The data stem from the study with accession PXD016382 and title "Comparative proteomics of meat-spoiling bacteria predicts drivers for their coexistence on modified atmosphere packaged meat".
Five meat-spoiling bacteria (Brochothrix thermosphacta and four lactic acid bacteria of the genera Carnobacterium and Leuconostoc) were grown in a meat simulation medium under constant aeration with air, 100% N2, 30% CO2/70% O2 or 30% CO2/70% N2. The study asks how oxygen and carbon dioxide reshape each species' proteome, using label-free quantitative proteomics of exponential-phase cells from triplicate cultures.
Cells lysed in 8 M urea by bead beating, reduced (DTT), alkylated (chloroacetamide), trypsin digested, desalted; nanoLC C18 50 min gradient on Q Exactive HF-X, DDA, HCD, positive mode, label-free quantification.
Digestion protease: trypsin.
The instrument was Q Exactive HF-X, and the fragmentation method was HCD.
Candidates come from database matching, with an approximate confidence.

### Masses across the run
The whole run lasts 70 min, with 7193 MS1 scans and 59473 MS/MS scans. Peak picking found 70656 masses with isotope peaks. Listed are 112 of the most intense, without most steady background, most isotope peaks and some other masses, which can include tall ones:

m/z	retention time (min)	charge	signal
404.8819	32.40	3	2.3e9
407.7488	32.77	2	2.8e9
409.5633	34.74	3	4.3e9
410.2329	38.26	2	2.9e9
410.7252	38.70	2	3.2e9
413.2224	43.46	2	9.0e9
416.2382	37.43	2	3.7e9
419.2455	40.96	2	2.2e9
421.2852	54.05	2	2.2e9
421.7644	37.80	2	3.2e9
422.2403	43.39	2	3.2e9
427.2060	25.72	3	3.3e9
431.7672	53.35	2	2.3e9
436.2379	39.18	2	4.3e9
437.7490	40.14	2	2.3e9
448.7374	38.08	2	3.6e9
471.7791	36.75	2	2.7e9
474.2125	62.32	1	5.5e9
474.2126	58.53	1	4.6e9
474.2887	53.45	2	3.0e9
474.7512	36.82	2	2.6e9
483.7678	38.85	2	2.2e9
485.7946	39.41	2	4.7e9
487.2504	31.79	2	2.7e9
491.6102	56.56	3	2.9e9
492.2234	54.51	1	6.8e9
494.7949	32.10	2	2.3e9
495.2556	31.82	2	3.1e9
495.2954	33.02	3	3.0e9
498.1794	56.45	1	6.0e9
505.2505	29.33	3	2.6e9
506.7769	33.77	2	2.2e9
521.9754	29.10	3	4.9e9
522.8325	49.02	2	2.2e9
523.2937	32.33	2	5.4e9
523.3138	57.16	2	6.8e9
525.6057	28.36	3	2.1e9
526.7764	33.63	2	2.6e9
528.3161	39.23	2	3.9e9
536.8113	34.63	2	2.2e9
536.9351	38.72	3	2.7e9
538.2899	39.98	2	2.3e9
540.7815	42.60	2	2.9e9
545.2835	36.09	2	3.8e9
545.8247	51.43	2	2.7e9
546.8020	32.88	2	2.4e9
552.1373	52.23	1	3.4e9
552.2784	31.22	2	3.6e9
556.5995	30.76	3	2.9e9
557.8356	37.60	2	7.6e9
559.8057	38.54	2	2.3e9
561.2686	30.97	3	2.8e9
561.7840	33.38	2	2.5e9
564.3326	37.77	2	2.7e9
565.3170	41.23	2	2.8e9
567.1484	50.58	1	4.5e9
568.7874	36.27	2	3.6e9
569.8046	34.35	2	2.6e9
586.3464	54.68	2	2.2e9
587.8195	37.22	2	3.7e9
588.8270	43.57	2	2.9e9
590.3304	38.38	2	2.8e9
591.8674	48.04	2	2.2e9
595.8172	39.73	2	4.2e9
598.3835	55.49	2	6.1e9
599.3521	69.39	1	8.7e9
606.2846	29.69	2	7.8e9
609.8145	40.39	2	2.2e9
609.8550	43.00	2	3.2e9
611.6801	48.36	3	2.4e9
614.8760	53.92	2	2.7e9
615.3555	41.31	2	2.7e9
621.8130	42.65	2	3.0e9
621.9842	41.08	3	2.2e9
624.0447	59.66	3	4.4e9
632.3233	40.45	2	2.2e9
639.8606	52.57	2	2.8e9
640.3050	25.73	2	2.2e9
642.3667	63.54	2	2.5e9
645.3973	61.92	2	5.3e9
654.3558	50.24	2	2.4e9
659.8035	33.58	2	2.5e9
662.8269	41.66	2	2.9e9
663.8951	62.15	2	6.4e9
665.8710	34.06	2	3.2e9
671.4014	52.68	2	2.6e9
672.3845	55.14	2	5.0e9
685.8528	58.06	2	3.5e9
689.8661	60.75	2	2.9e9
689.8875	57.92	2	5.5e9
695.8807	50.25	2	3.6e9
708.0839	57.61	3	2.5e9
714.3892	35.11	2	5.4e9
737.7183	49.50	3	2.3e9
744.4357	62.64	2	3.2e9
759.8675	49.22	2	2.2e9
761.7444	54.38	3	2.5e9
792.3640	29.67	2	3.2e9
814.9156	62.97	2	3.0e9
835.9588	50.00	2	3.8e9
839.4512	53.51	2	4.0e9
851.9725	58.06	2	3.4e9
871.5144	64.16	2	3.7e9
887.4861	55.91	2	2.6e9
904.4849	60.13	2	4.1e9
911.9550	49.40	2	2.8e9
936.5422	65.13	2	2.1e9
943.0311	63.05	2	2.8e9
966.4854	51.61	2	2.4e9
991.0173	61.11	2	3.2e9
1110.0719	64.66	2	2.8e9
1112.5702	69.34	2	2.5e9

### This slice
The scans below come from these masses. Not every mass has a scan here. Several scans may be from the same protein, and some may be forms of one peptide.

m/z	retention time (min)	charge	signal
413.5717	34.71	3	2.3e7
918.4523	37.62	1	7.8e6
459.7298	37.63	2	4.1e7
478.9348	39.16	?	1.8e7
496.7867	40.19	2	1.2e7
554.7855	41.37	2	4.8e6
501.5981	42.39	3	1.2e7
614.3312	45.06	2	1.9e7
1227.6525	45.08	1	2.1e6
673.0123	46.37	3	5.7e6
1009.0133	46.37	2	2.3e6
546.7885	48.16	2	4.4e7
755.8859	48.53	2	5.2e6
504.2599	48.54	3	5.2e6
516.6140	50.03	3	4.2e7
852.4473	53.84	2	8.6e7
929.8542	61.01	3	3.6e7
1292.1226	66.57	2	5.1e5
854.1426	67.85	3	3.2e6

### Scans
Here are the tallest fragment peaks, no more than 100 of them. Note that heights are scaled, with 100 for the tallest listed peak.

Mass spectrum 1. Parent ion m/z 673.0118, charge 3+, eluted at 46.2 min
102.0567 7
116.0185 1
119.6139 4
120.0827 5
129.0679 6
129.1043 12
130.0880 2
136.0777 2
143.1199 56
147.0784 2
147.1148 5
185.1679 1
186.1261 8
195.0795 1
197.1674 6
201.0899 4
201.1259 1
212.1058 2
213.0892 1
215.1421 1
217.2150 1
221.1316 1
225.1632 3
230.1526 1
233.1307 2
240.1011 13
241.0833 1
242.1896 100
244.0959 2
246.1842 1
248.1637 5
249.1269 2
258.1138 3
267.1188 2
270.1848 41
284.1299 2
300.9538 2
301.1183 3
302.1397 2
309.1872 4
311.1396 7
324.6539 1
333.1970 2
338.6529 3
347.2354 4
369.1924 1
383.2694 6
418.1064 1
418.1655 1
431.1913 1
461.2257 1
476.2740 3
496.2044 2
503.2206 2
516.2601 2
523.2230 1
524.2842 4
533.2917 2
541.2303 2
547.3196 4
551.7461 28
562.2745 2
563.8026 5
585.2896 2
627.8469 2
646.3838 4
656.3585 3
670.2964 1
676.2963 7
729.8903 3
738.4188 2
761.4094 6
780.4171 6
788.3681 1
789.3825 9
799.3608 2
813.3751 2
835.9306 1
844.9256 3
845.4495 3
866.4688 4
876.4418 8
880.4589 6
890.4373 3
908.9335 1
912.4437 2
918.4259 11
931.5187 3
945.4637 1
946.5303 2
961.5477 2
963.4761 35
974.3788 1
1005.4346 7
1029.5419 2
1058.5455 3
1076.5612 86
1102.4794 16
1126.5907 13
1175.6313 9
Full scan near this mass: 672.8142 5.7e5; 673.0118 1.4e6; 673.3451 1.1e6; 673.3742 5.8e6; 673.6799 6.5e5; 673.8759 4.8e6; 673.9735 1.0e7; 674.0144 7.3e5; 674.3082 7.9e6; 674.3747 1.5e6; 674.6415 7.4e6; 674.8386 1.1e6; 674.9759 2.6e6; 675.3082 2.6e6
ID: EQAETFGKPYGATIFETK
Certainty: 0.90
Close rivals: nothing close
From: Gfo/Idh/MocA family oxidoreductase (MX635_03795, A0AAW8R760)
Peak annotations:
102.0567,a1
120.0827,imm(F)
129.1043,y1-H2O
130.0880,y1-NH3
136.0777,imm(Y)
147.1148,y1
230.1526,y2-H2O
240.1011,b2-H2O
241.0833,b2-NH3
248.1637,y2
258.1138,b2
311.1396,b3-H2O
524.2842,y4
541.2303,b5-H2O
563.8026,y10 2+
627.8469,y11 2+
656.3585,y12 2+
729.8903,y13 2+
738.4188,y6
780.4171,y14 2+
835.9306,y15-H2O 2+
866.4688,y8
880.4589,y16 2+
1029.5419,y9
1126.5907,y10

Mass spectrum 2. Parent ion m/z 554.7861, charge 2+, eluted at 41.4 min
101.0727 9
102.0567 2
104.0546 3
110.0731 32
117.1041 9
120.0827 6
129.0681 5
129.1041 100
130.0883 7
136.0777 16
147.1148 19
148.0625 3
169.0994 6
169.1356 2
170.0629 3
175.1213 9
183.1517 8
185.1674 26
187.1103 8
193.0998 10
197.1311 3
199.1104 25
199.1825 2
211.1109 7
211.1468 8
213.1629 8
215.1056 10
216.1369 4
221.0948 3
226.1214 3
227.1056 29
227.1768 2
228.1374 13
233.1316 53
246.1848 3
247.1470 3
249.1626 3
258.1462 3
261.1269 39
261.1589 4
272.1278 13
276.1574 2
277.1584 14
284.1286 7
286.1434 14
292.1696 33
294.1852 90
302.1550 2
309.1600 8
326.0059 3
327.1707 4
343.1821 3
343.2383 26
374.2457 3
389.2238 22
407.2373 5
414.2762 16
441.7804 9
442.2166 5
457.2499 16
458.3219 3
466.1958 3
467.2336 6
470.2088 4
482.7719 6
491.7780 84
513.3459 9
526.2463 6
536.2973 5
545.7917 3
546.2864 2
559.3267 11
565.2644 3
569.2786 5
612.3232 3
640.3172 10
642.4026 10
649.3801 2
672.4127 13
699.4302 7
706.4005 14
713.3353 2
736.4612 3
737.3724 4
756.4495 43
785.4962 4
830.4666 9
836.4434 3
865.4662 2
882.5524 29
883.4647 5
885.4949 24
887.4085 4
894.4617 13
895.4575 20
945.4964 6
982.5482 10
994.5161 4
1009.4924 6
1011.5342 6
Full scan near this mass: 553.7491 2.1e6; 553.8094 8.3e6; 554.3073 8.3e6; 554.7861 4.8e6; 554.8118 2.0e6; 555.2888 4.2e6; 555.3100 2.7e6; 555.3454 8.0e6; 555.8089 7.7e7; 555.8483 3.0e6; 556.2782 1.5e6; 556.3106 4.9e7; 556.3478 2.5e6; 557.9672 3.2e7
ID: VDGMGTM(ox)ILR
Certainty: 0.75
Close rivals: anything else 0.25
From: Gfo/Idh/MocA family oxidoreductase (MX635_03795, A0AAW8R760), if the peptide is right
Peak annotations:
104.0546,imm(M)
175.1213,y1
187.1103,a2
215.1056,b2
272.1278,b3
642.4026,y6-CH4SO
649.3801,y5
706.4005,y6
830.4666,y8-CH4SO
894.4617,y8
945.4964,y9-CH4SO
1009.4924,y9

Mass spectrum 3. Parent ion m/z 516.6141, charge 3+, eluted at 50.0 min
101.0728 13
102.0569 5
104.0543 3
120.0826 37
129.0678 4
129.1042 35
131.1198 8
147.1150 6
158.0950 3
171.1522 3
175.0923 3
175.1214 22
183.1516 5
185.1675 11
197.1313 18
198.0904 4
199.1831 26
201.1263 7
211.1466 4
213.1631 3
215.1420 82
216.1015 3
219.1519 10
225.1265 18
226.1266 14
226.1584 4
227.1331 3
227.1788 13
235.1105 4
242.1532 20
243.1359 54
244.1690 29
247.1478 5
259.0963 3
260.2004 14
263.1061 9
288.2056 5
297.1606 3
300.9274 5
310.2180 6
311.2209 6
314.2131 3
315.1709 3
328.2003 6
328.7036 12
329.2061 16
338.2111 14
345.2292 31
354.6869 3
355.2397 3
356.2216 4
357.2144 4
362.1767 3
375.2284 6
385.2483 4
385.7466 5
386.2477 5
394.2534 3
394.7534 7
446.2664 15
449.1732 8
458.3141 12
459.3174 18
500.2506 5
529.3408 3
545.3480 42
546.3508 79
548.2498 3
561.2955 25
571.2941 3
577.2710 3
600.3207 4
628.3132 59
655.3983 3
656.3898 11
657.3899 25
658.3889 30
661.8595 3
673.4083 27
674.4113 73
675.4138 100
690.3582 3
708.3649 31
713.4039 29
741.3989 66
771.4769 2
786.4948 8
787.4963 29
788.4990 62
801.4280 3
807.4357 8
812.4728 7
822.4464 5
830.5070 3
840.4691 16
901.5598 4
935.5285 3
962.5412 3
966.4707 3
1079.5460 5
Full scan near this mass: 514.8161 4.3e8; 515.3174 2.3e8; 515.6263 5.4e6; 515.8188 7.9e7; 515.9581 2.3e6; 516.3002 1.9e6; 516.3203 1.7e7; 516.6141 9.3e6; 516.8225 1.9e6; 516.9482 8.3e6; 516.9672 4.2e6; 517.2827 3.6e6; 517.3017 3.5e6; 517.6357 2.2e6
ID: LRDDAGIVFDADKI
Certainty: 0.99
Close rivals: nothing close
From: Gfo/Idh/MocA family oxidoreductase (MX635_03795, A0AAW8R760)
Peak annotations:
120.0826,imm(F)
242.1532,int AGI
260.2004,y2
315.1709,int ADK
354.6869,y6 2+
357.2144,y3-H2O
362.1767,int VFD
375.2284,y3
446.2664,y4
449.1732,int FDAD
500.2506,b4
561.2955,y5
571.2941,b5
600.3207,a6
628.3132,b6
690.3582,y6-H2O
708.3649,y6
713.4039,a7
741.3989,b7
807.4357,y7
812.4728,a8
840.4691,b8

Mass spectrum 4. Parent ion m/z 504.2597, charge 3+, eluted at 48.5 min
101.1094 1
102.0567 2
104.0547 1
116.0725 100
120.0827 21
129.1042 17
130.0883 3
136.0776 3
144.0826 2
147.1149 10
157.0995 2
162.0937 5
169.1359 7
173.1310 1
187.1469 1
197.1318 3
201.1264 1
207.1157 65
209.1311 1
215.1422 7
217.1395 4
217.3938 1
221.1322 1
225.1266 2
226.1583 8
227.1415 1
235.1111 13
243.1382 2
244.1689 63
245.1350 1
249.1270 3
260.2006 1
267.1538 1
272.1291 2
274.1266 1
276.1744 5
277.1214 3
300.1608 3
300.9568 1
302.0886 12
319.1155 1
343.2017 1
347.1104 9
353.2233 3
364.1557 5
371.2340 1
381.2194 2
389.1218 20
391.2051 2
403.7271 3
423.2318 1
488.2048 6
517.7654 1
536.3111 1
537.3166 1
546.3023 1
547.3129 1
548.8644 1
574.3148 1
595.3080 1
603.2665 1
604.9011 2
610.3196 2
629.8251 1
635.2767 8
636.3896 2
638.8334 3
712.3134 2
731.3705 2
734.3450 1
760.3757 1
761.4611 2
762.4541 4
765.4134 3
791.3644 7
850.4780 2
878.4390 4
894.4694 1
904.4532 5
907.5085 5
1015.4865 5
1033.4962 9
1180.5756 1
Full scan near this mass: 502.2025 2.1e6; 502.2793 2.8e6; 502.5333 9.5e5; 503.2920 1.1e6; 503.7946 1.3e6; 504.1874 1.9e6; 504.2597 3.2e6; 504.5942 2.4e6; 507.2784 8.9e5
ID: SFELGVFKEDDPK
Certainty: 0.99
Close rivals: nothing close
From: UPF0398 protein CKN69_10365 (CKN69_10365, A0A7Z8G3K9)
Peak annotations:
101.1094,imm(K)
102.0567,imm(E)
120.0827,imm(F)
129.1042,y1-H2O
130.0883,y1-NH3
147.1149,y1
207.1157,a2
226.1583,y2-H2O
227.1415,y2-NH3
235.1111,b2
244.1689,y2
300.1608,int ELG
364.1557,b3
488.2048,int KEDD
517.7654,y9 2+
574.3148,y10 2+
603.2665,y5
629.8251,y11-H2O 2+
638.8334,y11 2+
731.3705,y6
878.4390,y7

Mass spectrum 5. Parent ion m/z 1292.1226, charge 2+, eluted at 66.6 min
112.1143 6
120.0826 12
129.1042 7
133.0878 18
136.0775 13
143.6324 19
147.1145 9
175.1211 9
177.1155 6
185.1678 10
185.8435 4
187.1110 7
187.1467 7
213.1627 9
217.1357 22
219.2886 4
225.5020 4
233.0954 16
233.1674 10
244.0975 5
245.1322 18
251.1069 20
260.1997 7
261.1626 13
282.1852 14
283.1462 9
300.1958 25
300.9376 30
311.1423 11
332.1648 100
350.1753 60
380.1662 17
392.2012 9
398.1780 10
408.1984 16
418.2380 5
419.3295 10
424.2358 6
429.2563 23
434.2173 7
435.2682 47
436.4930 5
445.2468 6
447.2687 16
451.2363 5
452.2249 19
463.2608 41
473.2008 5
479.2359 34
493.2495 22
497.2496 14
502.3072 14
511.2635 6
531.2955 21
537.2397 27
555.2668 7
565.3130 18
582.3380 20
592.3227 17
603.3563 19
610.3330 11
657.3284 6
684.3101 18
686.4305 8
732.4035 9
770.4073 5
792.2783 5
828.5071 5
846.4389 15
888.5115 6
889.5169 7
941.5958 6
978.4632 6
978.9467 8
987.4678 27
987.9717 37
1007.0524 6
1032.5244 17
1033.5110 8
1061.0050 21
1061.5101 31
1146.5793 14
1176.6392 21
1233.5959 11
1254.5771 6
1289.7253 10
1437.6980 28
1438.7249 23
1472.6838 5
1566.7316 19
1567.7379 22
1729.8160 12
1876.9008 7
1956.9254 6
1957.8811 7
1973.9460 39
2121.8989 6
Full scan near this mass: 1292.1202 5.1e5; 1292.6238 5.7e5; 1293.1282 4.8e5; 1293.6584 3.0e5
ID: YSVIFPFYEFGSNWNETNQLK
Certainty: 0.90
Close rivals: nothing close
From: UPF0398 protein CKN69_10365 (CKN69_10365, A0A7Z8G3K9)
Peak annotations:
120.0826,imm(F)
129.1042,y1-H2O
136.0775,imm(Y)
147.1145,y1
233.0954,b2-H2O
251.1069,b2
260.1997,y2
282.1852,int SVI-H2O
300.1958,int SVI
332.1648,b3-H2O
350.1753,b3
392.2012,int FPF
408.1984,int PFY
435.2682,a4
445.2468,b4-H2O
447.2687,int SVIF
463.2608,b4
502.3072,y4
537.2397,int PFYE
555.2668,int FPFY
582.3380,a5
592.3227,b5-H2O
603.3563,y5
610.3330,b5
684.3101,int PFYEF
732.4035,y6
846.4389,y7
978.4632,y16-H2O 2+
978.9467,y16-NH3 2+
987.4678,y16 2+
987.9717,y16 2+ isotope
1032.5244,y8
1061.0050,y17 2+
1061.5101,y17 2+ isotope
1146.5793,b9
1233.5959,y10
1437.6980,b12
1566.7316,y13
1567.7379,y13 isotope
1729.8160,y14
1876.9008,y15
1956.9254,y16-NH3
1973.9460,y16

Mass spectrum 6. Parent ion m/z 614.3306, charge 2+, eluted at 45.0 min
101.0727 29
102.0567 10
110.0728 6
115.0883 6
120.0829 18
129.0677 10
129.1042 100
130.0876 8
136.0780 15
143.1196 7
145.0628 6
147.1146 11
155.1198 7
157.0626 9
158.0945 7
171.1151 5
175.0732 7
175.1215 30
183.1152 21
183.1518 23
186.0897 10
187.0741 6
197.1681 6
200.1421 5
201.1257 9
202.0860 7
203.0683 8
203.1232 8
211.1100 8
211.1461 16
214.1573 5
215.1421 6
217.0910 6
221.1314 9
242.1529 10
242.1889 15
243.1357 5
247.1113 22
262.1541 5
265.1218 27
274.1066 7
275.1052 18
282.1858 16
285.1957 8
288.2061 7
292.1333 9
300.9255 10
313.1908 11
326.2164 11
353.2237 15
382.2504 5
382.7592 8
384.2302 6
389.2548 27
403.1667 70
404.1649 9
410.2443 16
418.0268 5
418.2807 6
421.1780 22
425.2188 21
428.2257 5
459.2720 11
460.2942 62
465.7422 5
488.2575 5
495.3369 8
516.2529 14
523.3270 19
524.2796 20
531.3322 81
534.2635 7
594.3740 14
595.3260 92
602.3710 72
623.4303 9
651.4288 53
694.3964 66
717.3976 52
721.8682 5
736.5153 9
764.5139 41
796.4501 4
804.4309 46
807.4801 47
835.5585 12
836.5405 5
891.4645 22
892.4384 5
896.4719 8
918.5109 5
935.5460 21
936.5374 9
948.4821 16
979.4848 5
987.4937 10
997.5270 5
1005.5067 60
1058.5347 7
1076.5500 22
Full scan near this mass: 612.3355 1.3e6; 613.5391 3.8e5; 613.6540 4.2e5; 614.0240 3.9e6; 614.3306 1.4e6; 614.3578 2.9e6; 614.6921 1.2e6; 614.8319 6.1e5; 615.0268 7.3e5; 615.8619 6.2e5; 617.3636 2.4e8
ID: EYQLVAVYSR
Certainty: 0.99
Close rivals: nothing close
From: Gfo/Idh/MocA family oxidoreductase (MX635_03795, A0AAW8R760)
Peak annotations:
101.0727,imm(Q)
102.0567,a1
136.0780,imm(Y)
158.0945,y1-NH3
175.1215,y1
262.1541,y2
265.1218,a2
275.1052,b2-H2O
403.1667,b3-H2O
421.1780,b3
425.2188,y3
459.2720,y8-H2O 2+
516.2529,b4-H2O
534.2635,b4
595.3260,y5
694.3964,y6
807.4801,y7
918.5109,y8-NH3
935.5460,y8
948.4821,b8-H2O

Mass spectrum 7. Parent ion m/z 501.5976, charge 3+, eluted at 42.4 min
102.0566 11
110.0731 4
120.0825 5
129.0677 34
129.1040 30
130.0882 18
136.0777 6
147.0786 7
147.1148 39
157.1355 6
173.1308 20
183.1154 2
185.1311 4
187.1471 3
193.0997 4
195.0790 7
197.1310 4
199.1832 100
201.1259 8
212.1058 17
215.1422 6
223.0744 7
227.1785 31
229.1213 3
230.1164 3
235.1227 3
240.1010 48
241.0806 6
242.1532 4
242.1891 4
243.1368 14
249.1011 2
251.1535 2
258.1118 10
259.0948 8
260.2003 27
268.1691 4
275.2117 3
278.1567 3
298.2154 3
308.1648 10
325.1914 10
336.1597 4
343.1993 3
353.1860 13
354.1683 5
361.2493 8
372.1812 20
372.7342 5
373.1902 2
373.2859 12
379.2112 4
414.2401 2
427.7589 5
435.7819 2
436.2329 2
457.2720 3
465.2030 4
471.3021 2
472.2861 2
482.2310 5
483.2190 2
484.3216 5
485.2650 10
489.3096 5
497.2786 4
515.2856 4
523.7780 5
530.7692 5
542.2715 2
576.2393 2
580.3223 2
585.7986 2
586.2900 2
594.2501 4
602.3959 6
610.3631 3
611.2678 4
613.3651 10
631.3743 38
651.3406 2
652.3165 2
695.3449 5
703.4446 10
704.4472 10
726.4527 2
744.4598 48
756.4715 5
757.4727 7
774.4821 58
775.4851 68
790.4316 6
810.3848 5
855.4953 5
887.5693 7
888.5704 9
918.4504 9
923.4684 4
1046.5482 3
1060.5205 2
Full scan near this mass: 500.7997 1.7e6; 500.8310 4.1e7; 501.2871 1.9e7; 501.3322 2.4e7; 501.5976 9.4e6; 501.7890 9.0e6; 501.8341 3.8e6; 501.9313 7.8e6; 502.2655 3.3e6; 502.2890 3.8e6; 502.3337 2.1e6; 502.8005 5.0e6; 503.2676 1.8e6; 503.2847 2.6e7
ID: IDDIKGATFTYMK
Certainty: 0.90
Close rivals: nothing close
From: Gfo/Idh/MocA family oxidoreductase (MX635_03795, A0AAW8R760)
Peak annotations:
120.0825,imm(F)
129.1040,y1-H2O
130.0882,y1-NH3
136.0777,imm(Y)
147.1148,y1
201.1259,a2
229.1213,b2
278.1567,y2
523.7780,y9 2+
542.2715,y4
580.3223,y10 2+
695.3449,y12 2+
918.4504,y8
1046.5482,y9
Likely co-fragmented peptide: IIATIQTLK (2+), giving b2 227.1785, y2 260.2003, b3 298.2154, y3 361.2493, y4 489.3096, y5 602.3959, y6 703.4446, y7 774.4821, y8 887.5693

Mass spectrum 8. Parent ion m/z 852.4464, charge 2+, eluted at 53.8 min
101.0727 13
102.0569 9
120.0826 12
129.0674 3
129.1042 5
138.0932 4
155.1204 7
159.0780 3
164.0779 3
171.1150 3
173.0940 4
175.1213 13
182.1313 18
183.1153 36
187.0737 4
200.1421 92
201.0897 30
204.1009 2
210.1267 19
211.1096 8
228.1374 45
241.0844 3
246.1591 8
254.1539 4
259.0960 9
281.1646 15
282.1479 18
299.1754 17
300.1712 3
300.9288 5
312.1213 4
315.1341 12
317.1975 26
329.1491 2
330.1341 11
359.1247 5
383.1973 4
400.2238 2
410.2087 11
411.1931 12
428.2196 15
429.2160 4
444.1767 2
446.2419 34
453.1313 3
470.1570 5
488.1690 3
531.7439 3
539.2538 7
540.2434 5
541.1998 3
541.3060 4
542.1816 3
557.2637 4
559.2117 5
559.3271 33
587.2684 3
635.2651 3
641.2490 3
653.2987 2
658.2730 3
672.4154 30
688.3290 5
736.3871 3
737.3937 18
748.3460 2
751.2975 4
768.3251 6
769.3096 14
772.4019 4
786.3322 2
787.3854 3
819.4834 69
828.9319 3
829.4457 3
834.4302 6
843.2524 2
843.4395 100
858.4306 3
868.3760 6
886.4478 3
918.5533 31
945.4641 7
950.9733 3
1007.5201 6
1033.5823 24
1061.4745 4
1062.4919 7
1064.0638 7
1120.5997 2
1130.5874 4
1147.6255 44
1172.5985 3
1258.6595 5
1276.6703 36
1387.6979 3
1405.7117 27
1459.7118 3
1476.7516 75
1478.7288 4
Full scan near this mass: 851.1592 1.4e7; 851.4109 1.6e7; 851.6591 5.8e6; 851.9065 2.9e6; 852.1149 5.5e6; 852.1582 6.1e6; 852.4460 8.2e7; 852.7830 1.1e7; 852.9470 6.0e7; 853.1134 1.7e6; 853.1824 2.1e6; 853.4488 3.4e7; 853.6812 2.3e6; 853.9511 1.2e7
ID: QVAEENDVFLLEAAR
Certainty: 0.99
Close rivals: nothing close
From: Gfo/Idh/MocA family oxidoreductase (MX635_03795, A0AAW8R760)
Peak annotations:
101.0727,a1
102.0569,imm(E)
120.0826,imm(F)
171.1150,int VA
173.0940,int AE-CO
175.1213,y1
200.1421,a2
201.0897,int AE
210.1267,b2-H2O
211.1096,b2-NH3
228.1374,b2
241.0844,int EE-H2O
246.1591,y2
259.0960,int EE
281.1646,b3-H2O
282.1479,b3-NH3
299.1754,b3
300.1712,y3-NH3
312.1213,int AEE-H2O
317.1975,y3
329.1491,int NDV
330.1341,int AEE
359.1247,int END
400.2238,a4
410.2087,b4-H2O
411.1931,b4-NH3
428.2196,b4
429.2160,y4-NH3
444.1767,int AEEN
446.2419,y4
488.1690,int EEND
539.2538,b5-H2O
557.2637,b5
559.3271,y5
653.2987,b6-H2O
672.4154,y6
768.3251,b7-H2O
769.3096,b7-NH3
786.3322,b7
819.4834,y7
843.4395,p-H2O 2+
868.3760,b8-NH3
918.5533,y8
1033.5823,y9
1147.6255,y10
1258.6595,y11-H2O
1276.6703,y11
1387.6979,b12
1405.7117,y12
1476.7516,y13

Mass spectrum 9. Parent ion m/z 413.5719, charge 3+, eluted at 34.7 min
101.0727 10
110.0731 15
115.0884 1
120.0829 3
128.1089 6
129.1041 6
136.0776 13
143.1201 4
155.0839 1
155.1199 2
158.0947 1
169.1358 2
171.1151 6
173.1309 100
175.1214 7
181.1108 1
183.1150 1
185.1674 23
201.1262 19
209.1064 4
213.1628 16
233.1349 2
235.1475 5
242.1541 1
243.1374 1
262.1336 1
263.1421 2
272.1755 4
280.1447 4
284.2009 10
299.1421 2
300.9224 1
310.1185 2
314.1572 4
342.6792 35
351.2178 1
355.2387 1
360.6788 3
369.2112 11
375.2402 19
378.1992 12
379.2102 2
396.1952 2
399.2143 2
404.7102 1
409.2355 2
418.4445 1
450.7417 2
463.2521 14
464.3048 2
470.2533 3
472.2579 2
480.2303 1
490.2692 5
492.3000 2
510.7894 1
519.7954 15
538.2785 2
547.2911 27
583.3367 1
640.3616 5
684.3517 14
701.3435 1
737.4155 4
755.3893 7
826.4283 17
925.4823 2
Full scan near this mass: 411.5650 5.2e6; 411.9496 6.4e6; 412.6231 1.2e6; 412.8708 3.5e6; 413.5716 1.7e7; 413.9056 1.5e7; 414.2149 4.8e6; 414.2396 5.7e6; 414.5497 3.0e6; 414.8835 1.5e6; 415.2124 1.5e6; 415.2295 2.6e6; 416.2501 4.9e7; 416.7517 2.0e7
ID: no peptide assigned

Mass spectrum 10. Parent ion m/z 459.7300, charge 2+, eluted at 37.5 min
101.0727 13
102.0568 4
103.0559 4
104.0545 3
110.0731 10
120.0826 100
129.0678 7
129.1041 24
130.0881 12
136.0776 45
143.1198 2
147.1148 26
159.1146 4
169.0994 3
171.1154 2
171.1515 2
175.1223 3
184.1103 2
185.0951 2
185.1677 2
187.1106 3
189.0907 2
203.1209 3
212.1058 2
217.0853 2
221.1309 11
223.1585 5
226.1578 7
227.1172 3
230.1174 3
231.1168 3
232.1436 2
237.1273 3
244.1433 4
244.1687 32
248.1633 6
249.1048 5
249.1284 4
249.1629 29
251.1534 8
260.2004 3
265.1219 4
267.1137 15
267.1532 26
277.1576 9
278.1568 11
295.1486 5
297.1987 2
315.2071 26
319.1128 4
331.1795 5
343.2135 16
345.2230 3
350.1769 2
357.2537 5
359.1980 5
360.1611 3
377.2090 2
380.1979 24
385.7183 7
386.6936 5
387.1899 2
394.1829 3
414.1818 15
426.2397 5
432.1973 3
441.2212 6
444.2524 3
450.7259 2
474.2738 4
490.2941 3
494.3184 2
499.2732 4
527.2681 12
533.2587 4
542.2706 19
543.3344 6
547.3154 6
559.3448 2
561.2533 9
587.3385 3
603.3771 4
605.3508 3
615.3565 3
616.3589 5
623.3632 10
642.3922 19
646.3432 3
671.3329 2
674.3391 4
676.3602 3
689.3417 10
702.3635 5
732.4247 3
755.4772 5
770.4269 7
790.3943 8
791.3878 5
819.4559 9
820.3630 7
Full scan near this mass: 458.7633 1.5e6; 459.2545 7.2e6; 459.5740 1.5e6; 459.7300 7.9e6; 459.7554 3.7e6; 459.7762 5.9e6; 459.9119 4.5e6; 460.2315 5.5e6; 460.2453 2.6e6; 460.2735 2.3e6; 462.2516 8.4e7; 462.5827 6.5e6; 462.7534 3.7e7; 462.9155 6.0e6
Against scan 7, this peptide measures about 584.33 Da lighter. The peaks in common include that scan's y1, y2 and y4.
ID: GATFTYMK
Certainty: 0.99
Close rivals: nothing close
From: Gfo/Idh/MocA family oxidoreductase (MX635_03795, A0AAW8R760)
Peak annotations:
101.0727,a2
104.0545,imm(M)
120.0826,imm(F)
129.0678,b2
129.1041,y1-H2O
130.0881,y1-NH3
136.0776,imm(Y)
147.1148,y1
212.1058,b3-H2O
230.1174,b3
278.1568,y2
350.1769,int TFT
386.6936,y6-H2O 2+
387.1899,y6-NH3 2+
441.2212,y3
450.7259,p-H2O 2+
542.2706,y4
671.3329,y5-H2O
689.3417,y5
790.3943,y6
Likely co-fragmented peptide: FFEHIPK (2+), giving y2 244.1687, b2 295.1486, y3 357.2537, y4 494.3184, b4 561.2533, y5 623.3632, b5 674.3391, y6 770.4269

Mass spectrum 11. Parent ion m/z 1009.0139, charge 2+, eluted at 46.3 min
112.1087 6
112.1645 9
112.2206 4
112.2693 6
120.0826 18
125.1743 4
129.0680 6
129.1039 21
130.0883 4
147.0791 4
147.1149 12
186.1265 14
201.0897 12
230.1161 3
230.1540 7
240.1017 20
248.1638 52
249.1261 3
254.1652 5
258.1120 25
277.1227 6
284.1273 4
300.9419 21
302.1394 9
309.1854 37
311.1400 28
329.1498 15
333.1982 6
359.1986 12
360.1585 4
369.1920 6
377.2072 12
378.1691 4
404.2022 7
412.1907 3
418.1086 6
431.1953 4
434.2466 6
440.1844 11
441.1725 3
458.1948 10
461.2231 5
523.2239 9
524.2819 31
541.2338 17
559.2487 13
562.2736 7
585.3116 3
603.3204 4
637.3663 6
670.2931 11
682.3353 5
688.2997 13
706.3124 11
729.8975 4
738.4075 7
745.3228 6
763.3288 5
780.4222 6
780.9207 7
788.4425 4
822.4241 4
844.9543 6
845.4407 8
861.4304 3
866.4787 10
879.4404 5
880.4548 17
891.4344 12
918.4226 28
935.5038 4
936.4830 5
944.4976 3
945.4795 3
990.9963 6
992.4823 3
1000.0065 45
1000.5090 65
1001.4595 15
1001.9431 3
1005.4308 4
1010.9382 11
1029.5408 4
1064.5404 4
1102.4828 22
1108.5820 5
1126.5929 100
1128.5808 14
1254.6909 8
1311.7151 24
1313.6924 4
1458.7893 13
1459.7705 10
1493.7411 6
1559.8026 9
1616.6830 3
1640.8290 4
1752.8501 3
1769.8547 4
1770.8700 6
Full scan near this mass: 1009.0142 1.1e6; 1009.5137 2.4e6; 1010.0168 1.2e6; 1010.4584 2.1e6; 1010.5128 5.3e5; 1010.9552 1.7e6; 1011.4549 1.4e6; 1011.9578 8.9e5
Same neutral mass as scan 1, in a different charge state and at about the same time. Shared peaks include scan 1's y4, y6, y8, y9, y10, y13 2+, y14 2+ and y16 2+.
ID: EQAETFGKPYGATIFETK
Certainty: 0.99
Close rivals: nothing close
From: Gfo/Idh/MocA family oxidoreductase (MX635_03795, A0AAW8R760)
Peak annotations:
120.0826,imm(F)
129.0680,int GA
129.1039,y1-H2O
130.0883,y1-NH3
147.1149,y1
186.1265,int GK
201.0897,int AE
230.1161,a2
230.1540,y2-H2O
240.1017,b2-H2O
248.1638,y2
249.1261,int TF
258.1120,b2
277.1227,int FE
284.1273,int AET-H2O
302.1394,int AET
311.1400,b3-H2O
329.1498,b3
333.1982,int FGK
359.1986,y3-H2O
360.1585,int ETF-H2O
377.2072,y3
378.1691,int ETF
434.2466,int TFGK
440.1844,b4-H2O
441.1725,b4-NH3
458.1948,b4
524.2819,y4
541.2338,b5-H2O
559.2487,b5
603.3204,int PYGATI
637.3663,y5
688.2997,b6-H2O
706.3124,b6
729.8975,y13 2+
738.4075,y6
745.3228,b7-H2O
763.3288,b7
780.4222,y14 2+
780.9207,y14 2+ isotope
844.9543,y15 2+
866.4787,y8
880.4548,y16 2+
891.4344,b8
944.4976,y17 2+
1000.0065,p-H2O 2+
1000.5090,p-NH3 2+
1029.5408,y9
1108.5820,y10-H2O
1126.5929,y10
1254.6909,y11
1311.7151,y12
1458.7893,y13
1493.7411,b14
1640.8290,b15
1752.8501,b16-NH3
1769.8547,b16
1770.8700,b16 isotope

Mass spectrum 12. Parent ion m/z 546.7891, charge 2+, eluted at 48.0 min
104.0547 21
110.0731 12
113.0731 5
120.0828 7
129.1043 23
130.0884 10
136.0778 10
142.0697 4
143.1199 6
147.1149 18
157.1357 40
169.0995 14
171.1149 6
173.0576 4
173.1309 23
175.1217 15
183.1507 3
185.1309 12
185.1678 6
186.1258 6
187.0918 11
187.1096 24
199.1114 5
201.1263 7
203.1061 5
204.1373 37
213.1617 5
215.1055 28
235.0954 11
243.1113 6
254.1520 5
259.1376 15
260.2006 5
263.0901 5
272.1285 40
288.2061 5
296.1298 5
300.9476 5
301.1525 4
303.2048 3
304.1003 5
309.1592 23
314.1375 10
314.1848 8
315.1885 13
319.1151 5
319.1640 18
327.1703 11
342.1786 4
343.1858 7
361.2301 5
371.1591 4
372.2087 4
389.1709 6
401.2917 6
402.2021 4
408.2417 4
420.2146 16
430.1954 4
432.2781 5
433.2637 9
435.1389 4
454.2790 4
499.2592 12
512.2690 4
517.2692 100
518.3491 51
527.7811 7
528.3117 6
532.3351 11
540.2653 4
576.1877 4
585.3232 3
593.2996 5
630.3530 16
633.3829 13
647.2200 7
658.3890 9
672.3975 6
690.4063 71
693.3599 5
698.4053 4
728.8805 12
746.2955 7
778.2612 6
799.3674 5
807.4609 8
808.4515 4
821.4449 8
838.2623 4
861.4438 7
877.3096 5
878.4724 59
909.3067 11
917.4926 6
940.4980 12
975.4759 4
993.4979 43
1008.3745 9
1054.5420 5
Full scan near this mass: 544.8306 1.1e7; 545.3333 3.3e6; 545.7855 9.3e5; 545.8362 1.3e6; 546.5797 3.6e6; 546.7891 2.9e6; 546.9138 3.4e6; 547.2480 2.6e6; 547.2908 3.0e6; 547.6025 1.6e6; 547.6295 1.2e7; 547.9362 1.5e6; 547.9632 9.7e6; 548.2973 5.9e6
ID: VDGMGTMILR
Certainty: 0.99
Close rivals: nothing close
From: Gfo/Idh/MocA family oxidoreductase (MX635_03795, A0AAW8R760)
Peak annotations:
104.0547,imm(M)
175.1217,y1
187.1096,a2
215.1055,b2
272.1285,b3
288.2061,y2
304.1003,int DGM
401.2917,y3
532.3351,y4
633.3829,y5
672.3975,y6-H2O
690.4063,y6
821.4449,y7
861.4438,y8-NH3
878.4724,y8
993.4979,y9

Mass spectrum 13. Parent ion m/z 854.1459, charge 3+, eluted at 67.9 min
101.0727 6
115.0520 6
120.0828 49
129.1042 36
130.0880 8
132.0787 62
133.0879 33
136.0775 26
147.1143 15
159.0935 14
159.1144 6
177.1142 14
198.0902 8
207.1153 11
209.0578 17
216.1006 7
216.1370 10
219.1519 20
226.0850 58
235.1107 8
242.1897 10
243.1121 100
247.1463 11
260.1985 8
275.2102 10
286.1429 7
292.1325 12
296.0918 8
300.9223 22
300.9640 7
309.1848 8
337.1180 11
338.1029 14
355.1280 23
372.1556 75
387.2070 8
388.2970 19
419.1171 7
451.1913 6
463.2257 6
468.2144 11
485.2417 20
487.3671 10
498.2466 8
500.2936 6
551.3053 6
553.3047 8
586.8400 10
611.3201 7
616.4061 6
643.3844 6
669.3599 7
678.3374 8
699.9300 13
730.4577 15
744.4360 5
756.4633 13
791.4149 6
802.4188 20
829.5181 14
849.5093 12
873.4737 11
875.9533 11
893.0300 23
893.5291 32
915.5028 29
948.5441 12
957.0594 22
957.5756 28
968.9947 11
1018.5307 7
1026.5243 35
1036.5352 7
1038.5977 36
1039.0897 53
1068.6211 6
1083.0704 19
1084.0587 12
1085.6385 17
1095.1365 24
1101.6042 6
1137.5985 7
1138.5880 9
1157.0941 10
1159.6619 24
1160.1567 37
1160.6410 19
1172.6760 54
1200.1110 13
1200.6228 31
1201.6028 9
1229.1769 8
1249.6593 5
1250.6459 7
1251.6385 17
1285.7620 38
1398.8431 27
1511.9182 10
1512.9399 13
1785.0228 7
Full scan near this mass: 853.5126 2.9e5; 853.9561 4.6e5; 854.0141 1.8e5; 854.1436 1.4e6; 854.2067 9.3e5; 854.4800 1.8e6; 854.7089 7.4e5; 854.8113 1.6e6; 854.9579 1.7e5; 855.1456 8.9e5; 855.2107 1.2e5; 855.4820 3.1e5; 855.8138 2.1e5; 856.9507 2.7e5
ID: NQELYQSWLLLSQQVNEVLKK
Certainty: 0.99
Close rivals: nothing close
From: Gfo/Idh/MocA family oxidoreductase (MX635_03795, A0AAW8R760)
Peak annotations:
101.0727,imm(Q)
129.1042,y1-H2O
130.0880,y1-NH3
136.0775,imm(Y)
147.1143,y1
159.0935,imm(W)
198.0902,int QS-H2O
216.1006,int QS
226.0850,b2-NH3
242.1897,int LK
243.1121,b2
275.2102,y2
292.1325,int YQ
355.1280,b3-NH3
372.1556,b3
387.2070,int SWL
388.2970,y3
468.2144,b4-NH3
485.2417,b4
487.3671,y4
500.2936,int SWLL
586.8400,y10 2+
616.4061,y5
643.3844,y11 2+
699.9300,y12 2+
730.4577,y6
756.4633,y13 2+
829.5181,y7
849.5093,y14 2+
893.0300,y15 2+
893.5291,y15 2+ isotope
948.5441,y16-NH3 2+
957.0594,y16 2+
957.5756,y8
1038.5977,y17 2+
1068.6211,y9-NH3
1085.6385,y9
1095.1365,y18 2+
1159.6619,y19 2+
1160.1567,y19 2+ isotope
1172.6760,y10
1285.7620,y11
1398.8431,y12
1511.9182,y13
1785.0228,y15

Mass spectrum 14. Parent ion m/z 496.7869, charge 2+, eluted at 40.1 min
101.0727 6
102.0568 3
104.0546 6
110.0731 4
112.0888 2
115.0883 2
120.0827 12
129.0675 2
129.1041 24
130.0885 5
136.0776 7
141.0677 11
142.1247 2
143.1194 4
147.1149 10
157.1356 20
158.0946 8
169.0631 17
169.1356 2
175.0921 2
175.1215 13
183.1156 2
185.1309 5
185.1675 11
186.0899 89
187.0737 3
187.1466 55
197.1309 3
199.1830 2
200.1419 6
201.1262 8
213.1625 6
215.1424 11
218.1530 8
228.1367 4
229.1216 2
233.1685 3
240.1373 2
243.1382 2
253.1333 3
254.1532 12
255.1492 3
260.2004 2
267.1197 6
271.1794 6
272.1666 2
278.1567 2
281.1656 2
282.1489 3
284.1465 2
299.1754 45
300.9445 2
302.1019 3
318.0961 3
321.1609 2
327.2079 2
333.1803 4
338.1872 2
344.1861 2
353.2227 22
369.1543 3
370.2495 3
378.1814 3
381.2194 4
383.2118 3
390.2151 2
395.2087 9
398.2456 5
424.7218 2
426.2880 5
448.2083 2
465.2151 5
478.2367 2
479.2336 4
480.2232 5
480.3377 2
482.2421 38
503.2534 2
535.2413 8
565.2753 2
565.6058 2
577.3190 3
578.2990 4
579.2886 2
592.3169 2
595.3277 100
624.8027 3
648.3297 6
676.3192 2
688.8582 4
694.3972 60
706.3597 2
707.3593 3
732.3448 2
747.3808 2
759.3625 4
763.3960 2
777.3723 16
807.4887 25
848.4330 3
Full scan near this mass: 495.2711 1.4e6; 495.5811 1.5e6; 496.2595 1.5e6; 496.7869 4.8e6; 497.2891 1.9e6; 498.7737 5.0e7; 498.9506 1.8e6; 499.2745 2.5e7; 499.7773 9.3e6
ID: ANLVISGYR
Certainty: 0.99
Close rivals: nothing close
From: UPF0398 protein CKN69_10365 (CKN69_10365, A0A7Z8G3K9)
Peak annotations:
112.0888,imm(R-NH3)
136.0776,imm(Y)
158.0946,a2
169.0631,b2-NH3
175.1215,y1
183.1156,int IS-H2O
185.1675,int LV-CO
186.0899,b2
200.1419,int NL-CO
201.1262,int IS
213.1625,int LV
228.1367,int NL
271.1794,a3
281.1656,b3-H2O
282.1489,b3-NH3
299.1754,b3
321.1609,y2-NH3
327.2079,int NLV
338.1872,y2
370.2495,a4
378.1814,y3-NH3
381.2194,b4-NH3
395.2087,y3
398.2456,b4
465.2151,y4-NH3
482.2421,y4
577.3190,y5-H2O
578.2990,y5-NH3
595.3277,y5
694.3972,y6
807.4887,y7

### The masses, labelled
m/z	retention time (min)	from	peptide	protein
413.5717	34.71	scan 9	unassigned	-
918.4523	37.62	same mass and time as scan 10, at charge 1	GATFTYMK	Gfo/Idh/MocA family oxidoreductase (A0AAW8R760)
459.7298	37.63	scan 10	GATFTYMK	Gfo/Idh/MocA family oxidoreductase (A0AAW8R760)
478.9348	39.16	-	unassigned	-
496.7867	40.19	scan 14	ANLVISGYR	UPF0398 protein CKN69_10365 (A0A7Z8G3K9)
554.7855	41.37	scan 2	VDGMGTM(ox)ILR (uncertain)	Gfo/Idh/MocA family oxidoreductase (A0AAW8R760), if the peptide is right
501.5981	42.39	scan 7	IDDIKGATFTYMK	Gfo/Idh/MocA family oxidoreductase (A0AAW8R760)
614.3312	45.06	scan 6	EYQLVAVYSR	Gfo/Idh/MocA family oxidoreductase (A0AAW8R760)
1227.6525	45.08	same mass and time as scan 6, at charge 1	EYQLVAVYSR	Gfo/Idh/MocA family oxidoreductase (A0AAW8R760)
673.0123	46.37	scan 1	EQAETFGKPYGATIFETK	Gfo/Idh/MocA family oxidoreductase (A0AAW8R760)
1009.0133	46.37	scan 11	EQAETFGKPYGATIFETK	Gfo/Idh/MocA family oxidoreductase (A0AAW8R760)
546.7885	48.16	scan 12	VDGMGTMILR	Gfo/Idh/MocA family oxidoreductase (A0AAW8R760)
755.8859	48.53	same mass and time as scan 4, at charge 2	SFELGVFKEDDPK	UPF0398 protein CKN69_10365 (A0A7Z8G3K9)
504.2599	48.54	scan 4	SFELGVFKEDDPK	UPF0398 protein CKN69_10365 (A0A7Z8G3K9)
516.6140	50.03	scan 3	LRDDAGIVFDADKI	Gfo/Idh/MocA family oxidoreductase (A0AAW8R760)
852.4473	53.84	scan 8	QVAEENDVFLLEAAR	Gfo/Idh/MocA family oxidoreductase (A0AAW8R760)
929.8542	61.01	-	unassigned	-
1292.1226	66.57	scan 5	YSVIFPFYEFGSNWNETNQLK	UPF0398 protein CKN69_10365 (A0A7Z8G3K9)
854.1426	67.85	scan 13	NQELYQSWLLLSQQVNEVLKK	Gfo/Idh/MocA family oxidoreductase (A0AAW8R760)

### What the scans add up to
- Scans 1, 3, 6, 7, 8, 10, 11, 12 and 13: 8 peptides of Gfo/Idh/MocA family oxidoreductase (MX635_03795, A0AAW8R760). These scans cover residues 25-34, 37-54, 108-122, 139-151, 209-218 and 299-333 of its 333 residues. Scan 2 may belong here too.
- Scans 4, 5 and 14: 3 peptides of UPF0398 protein CKN69_10365 (CKN69_10365, A0A7Z8G3K9). These scans cover residues 2-23 and 75-95 of its 178 residues.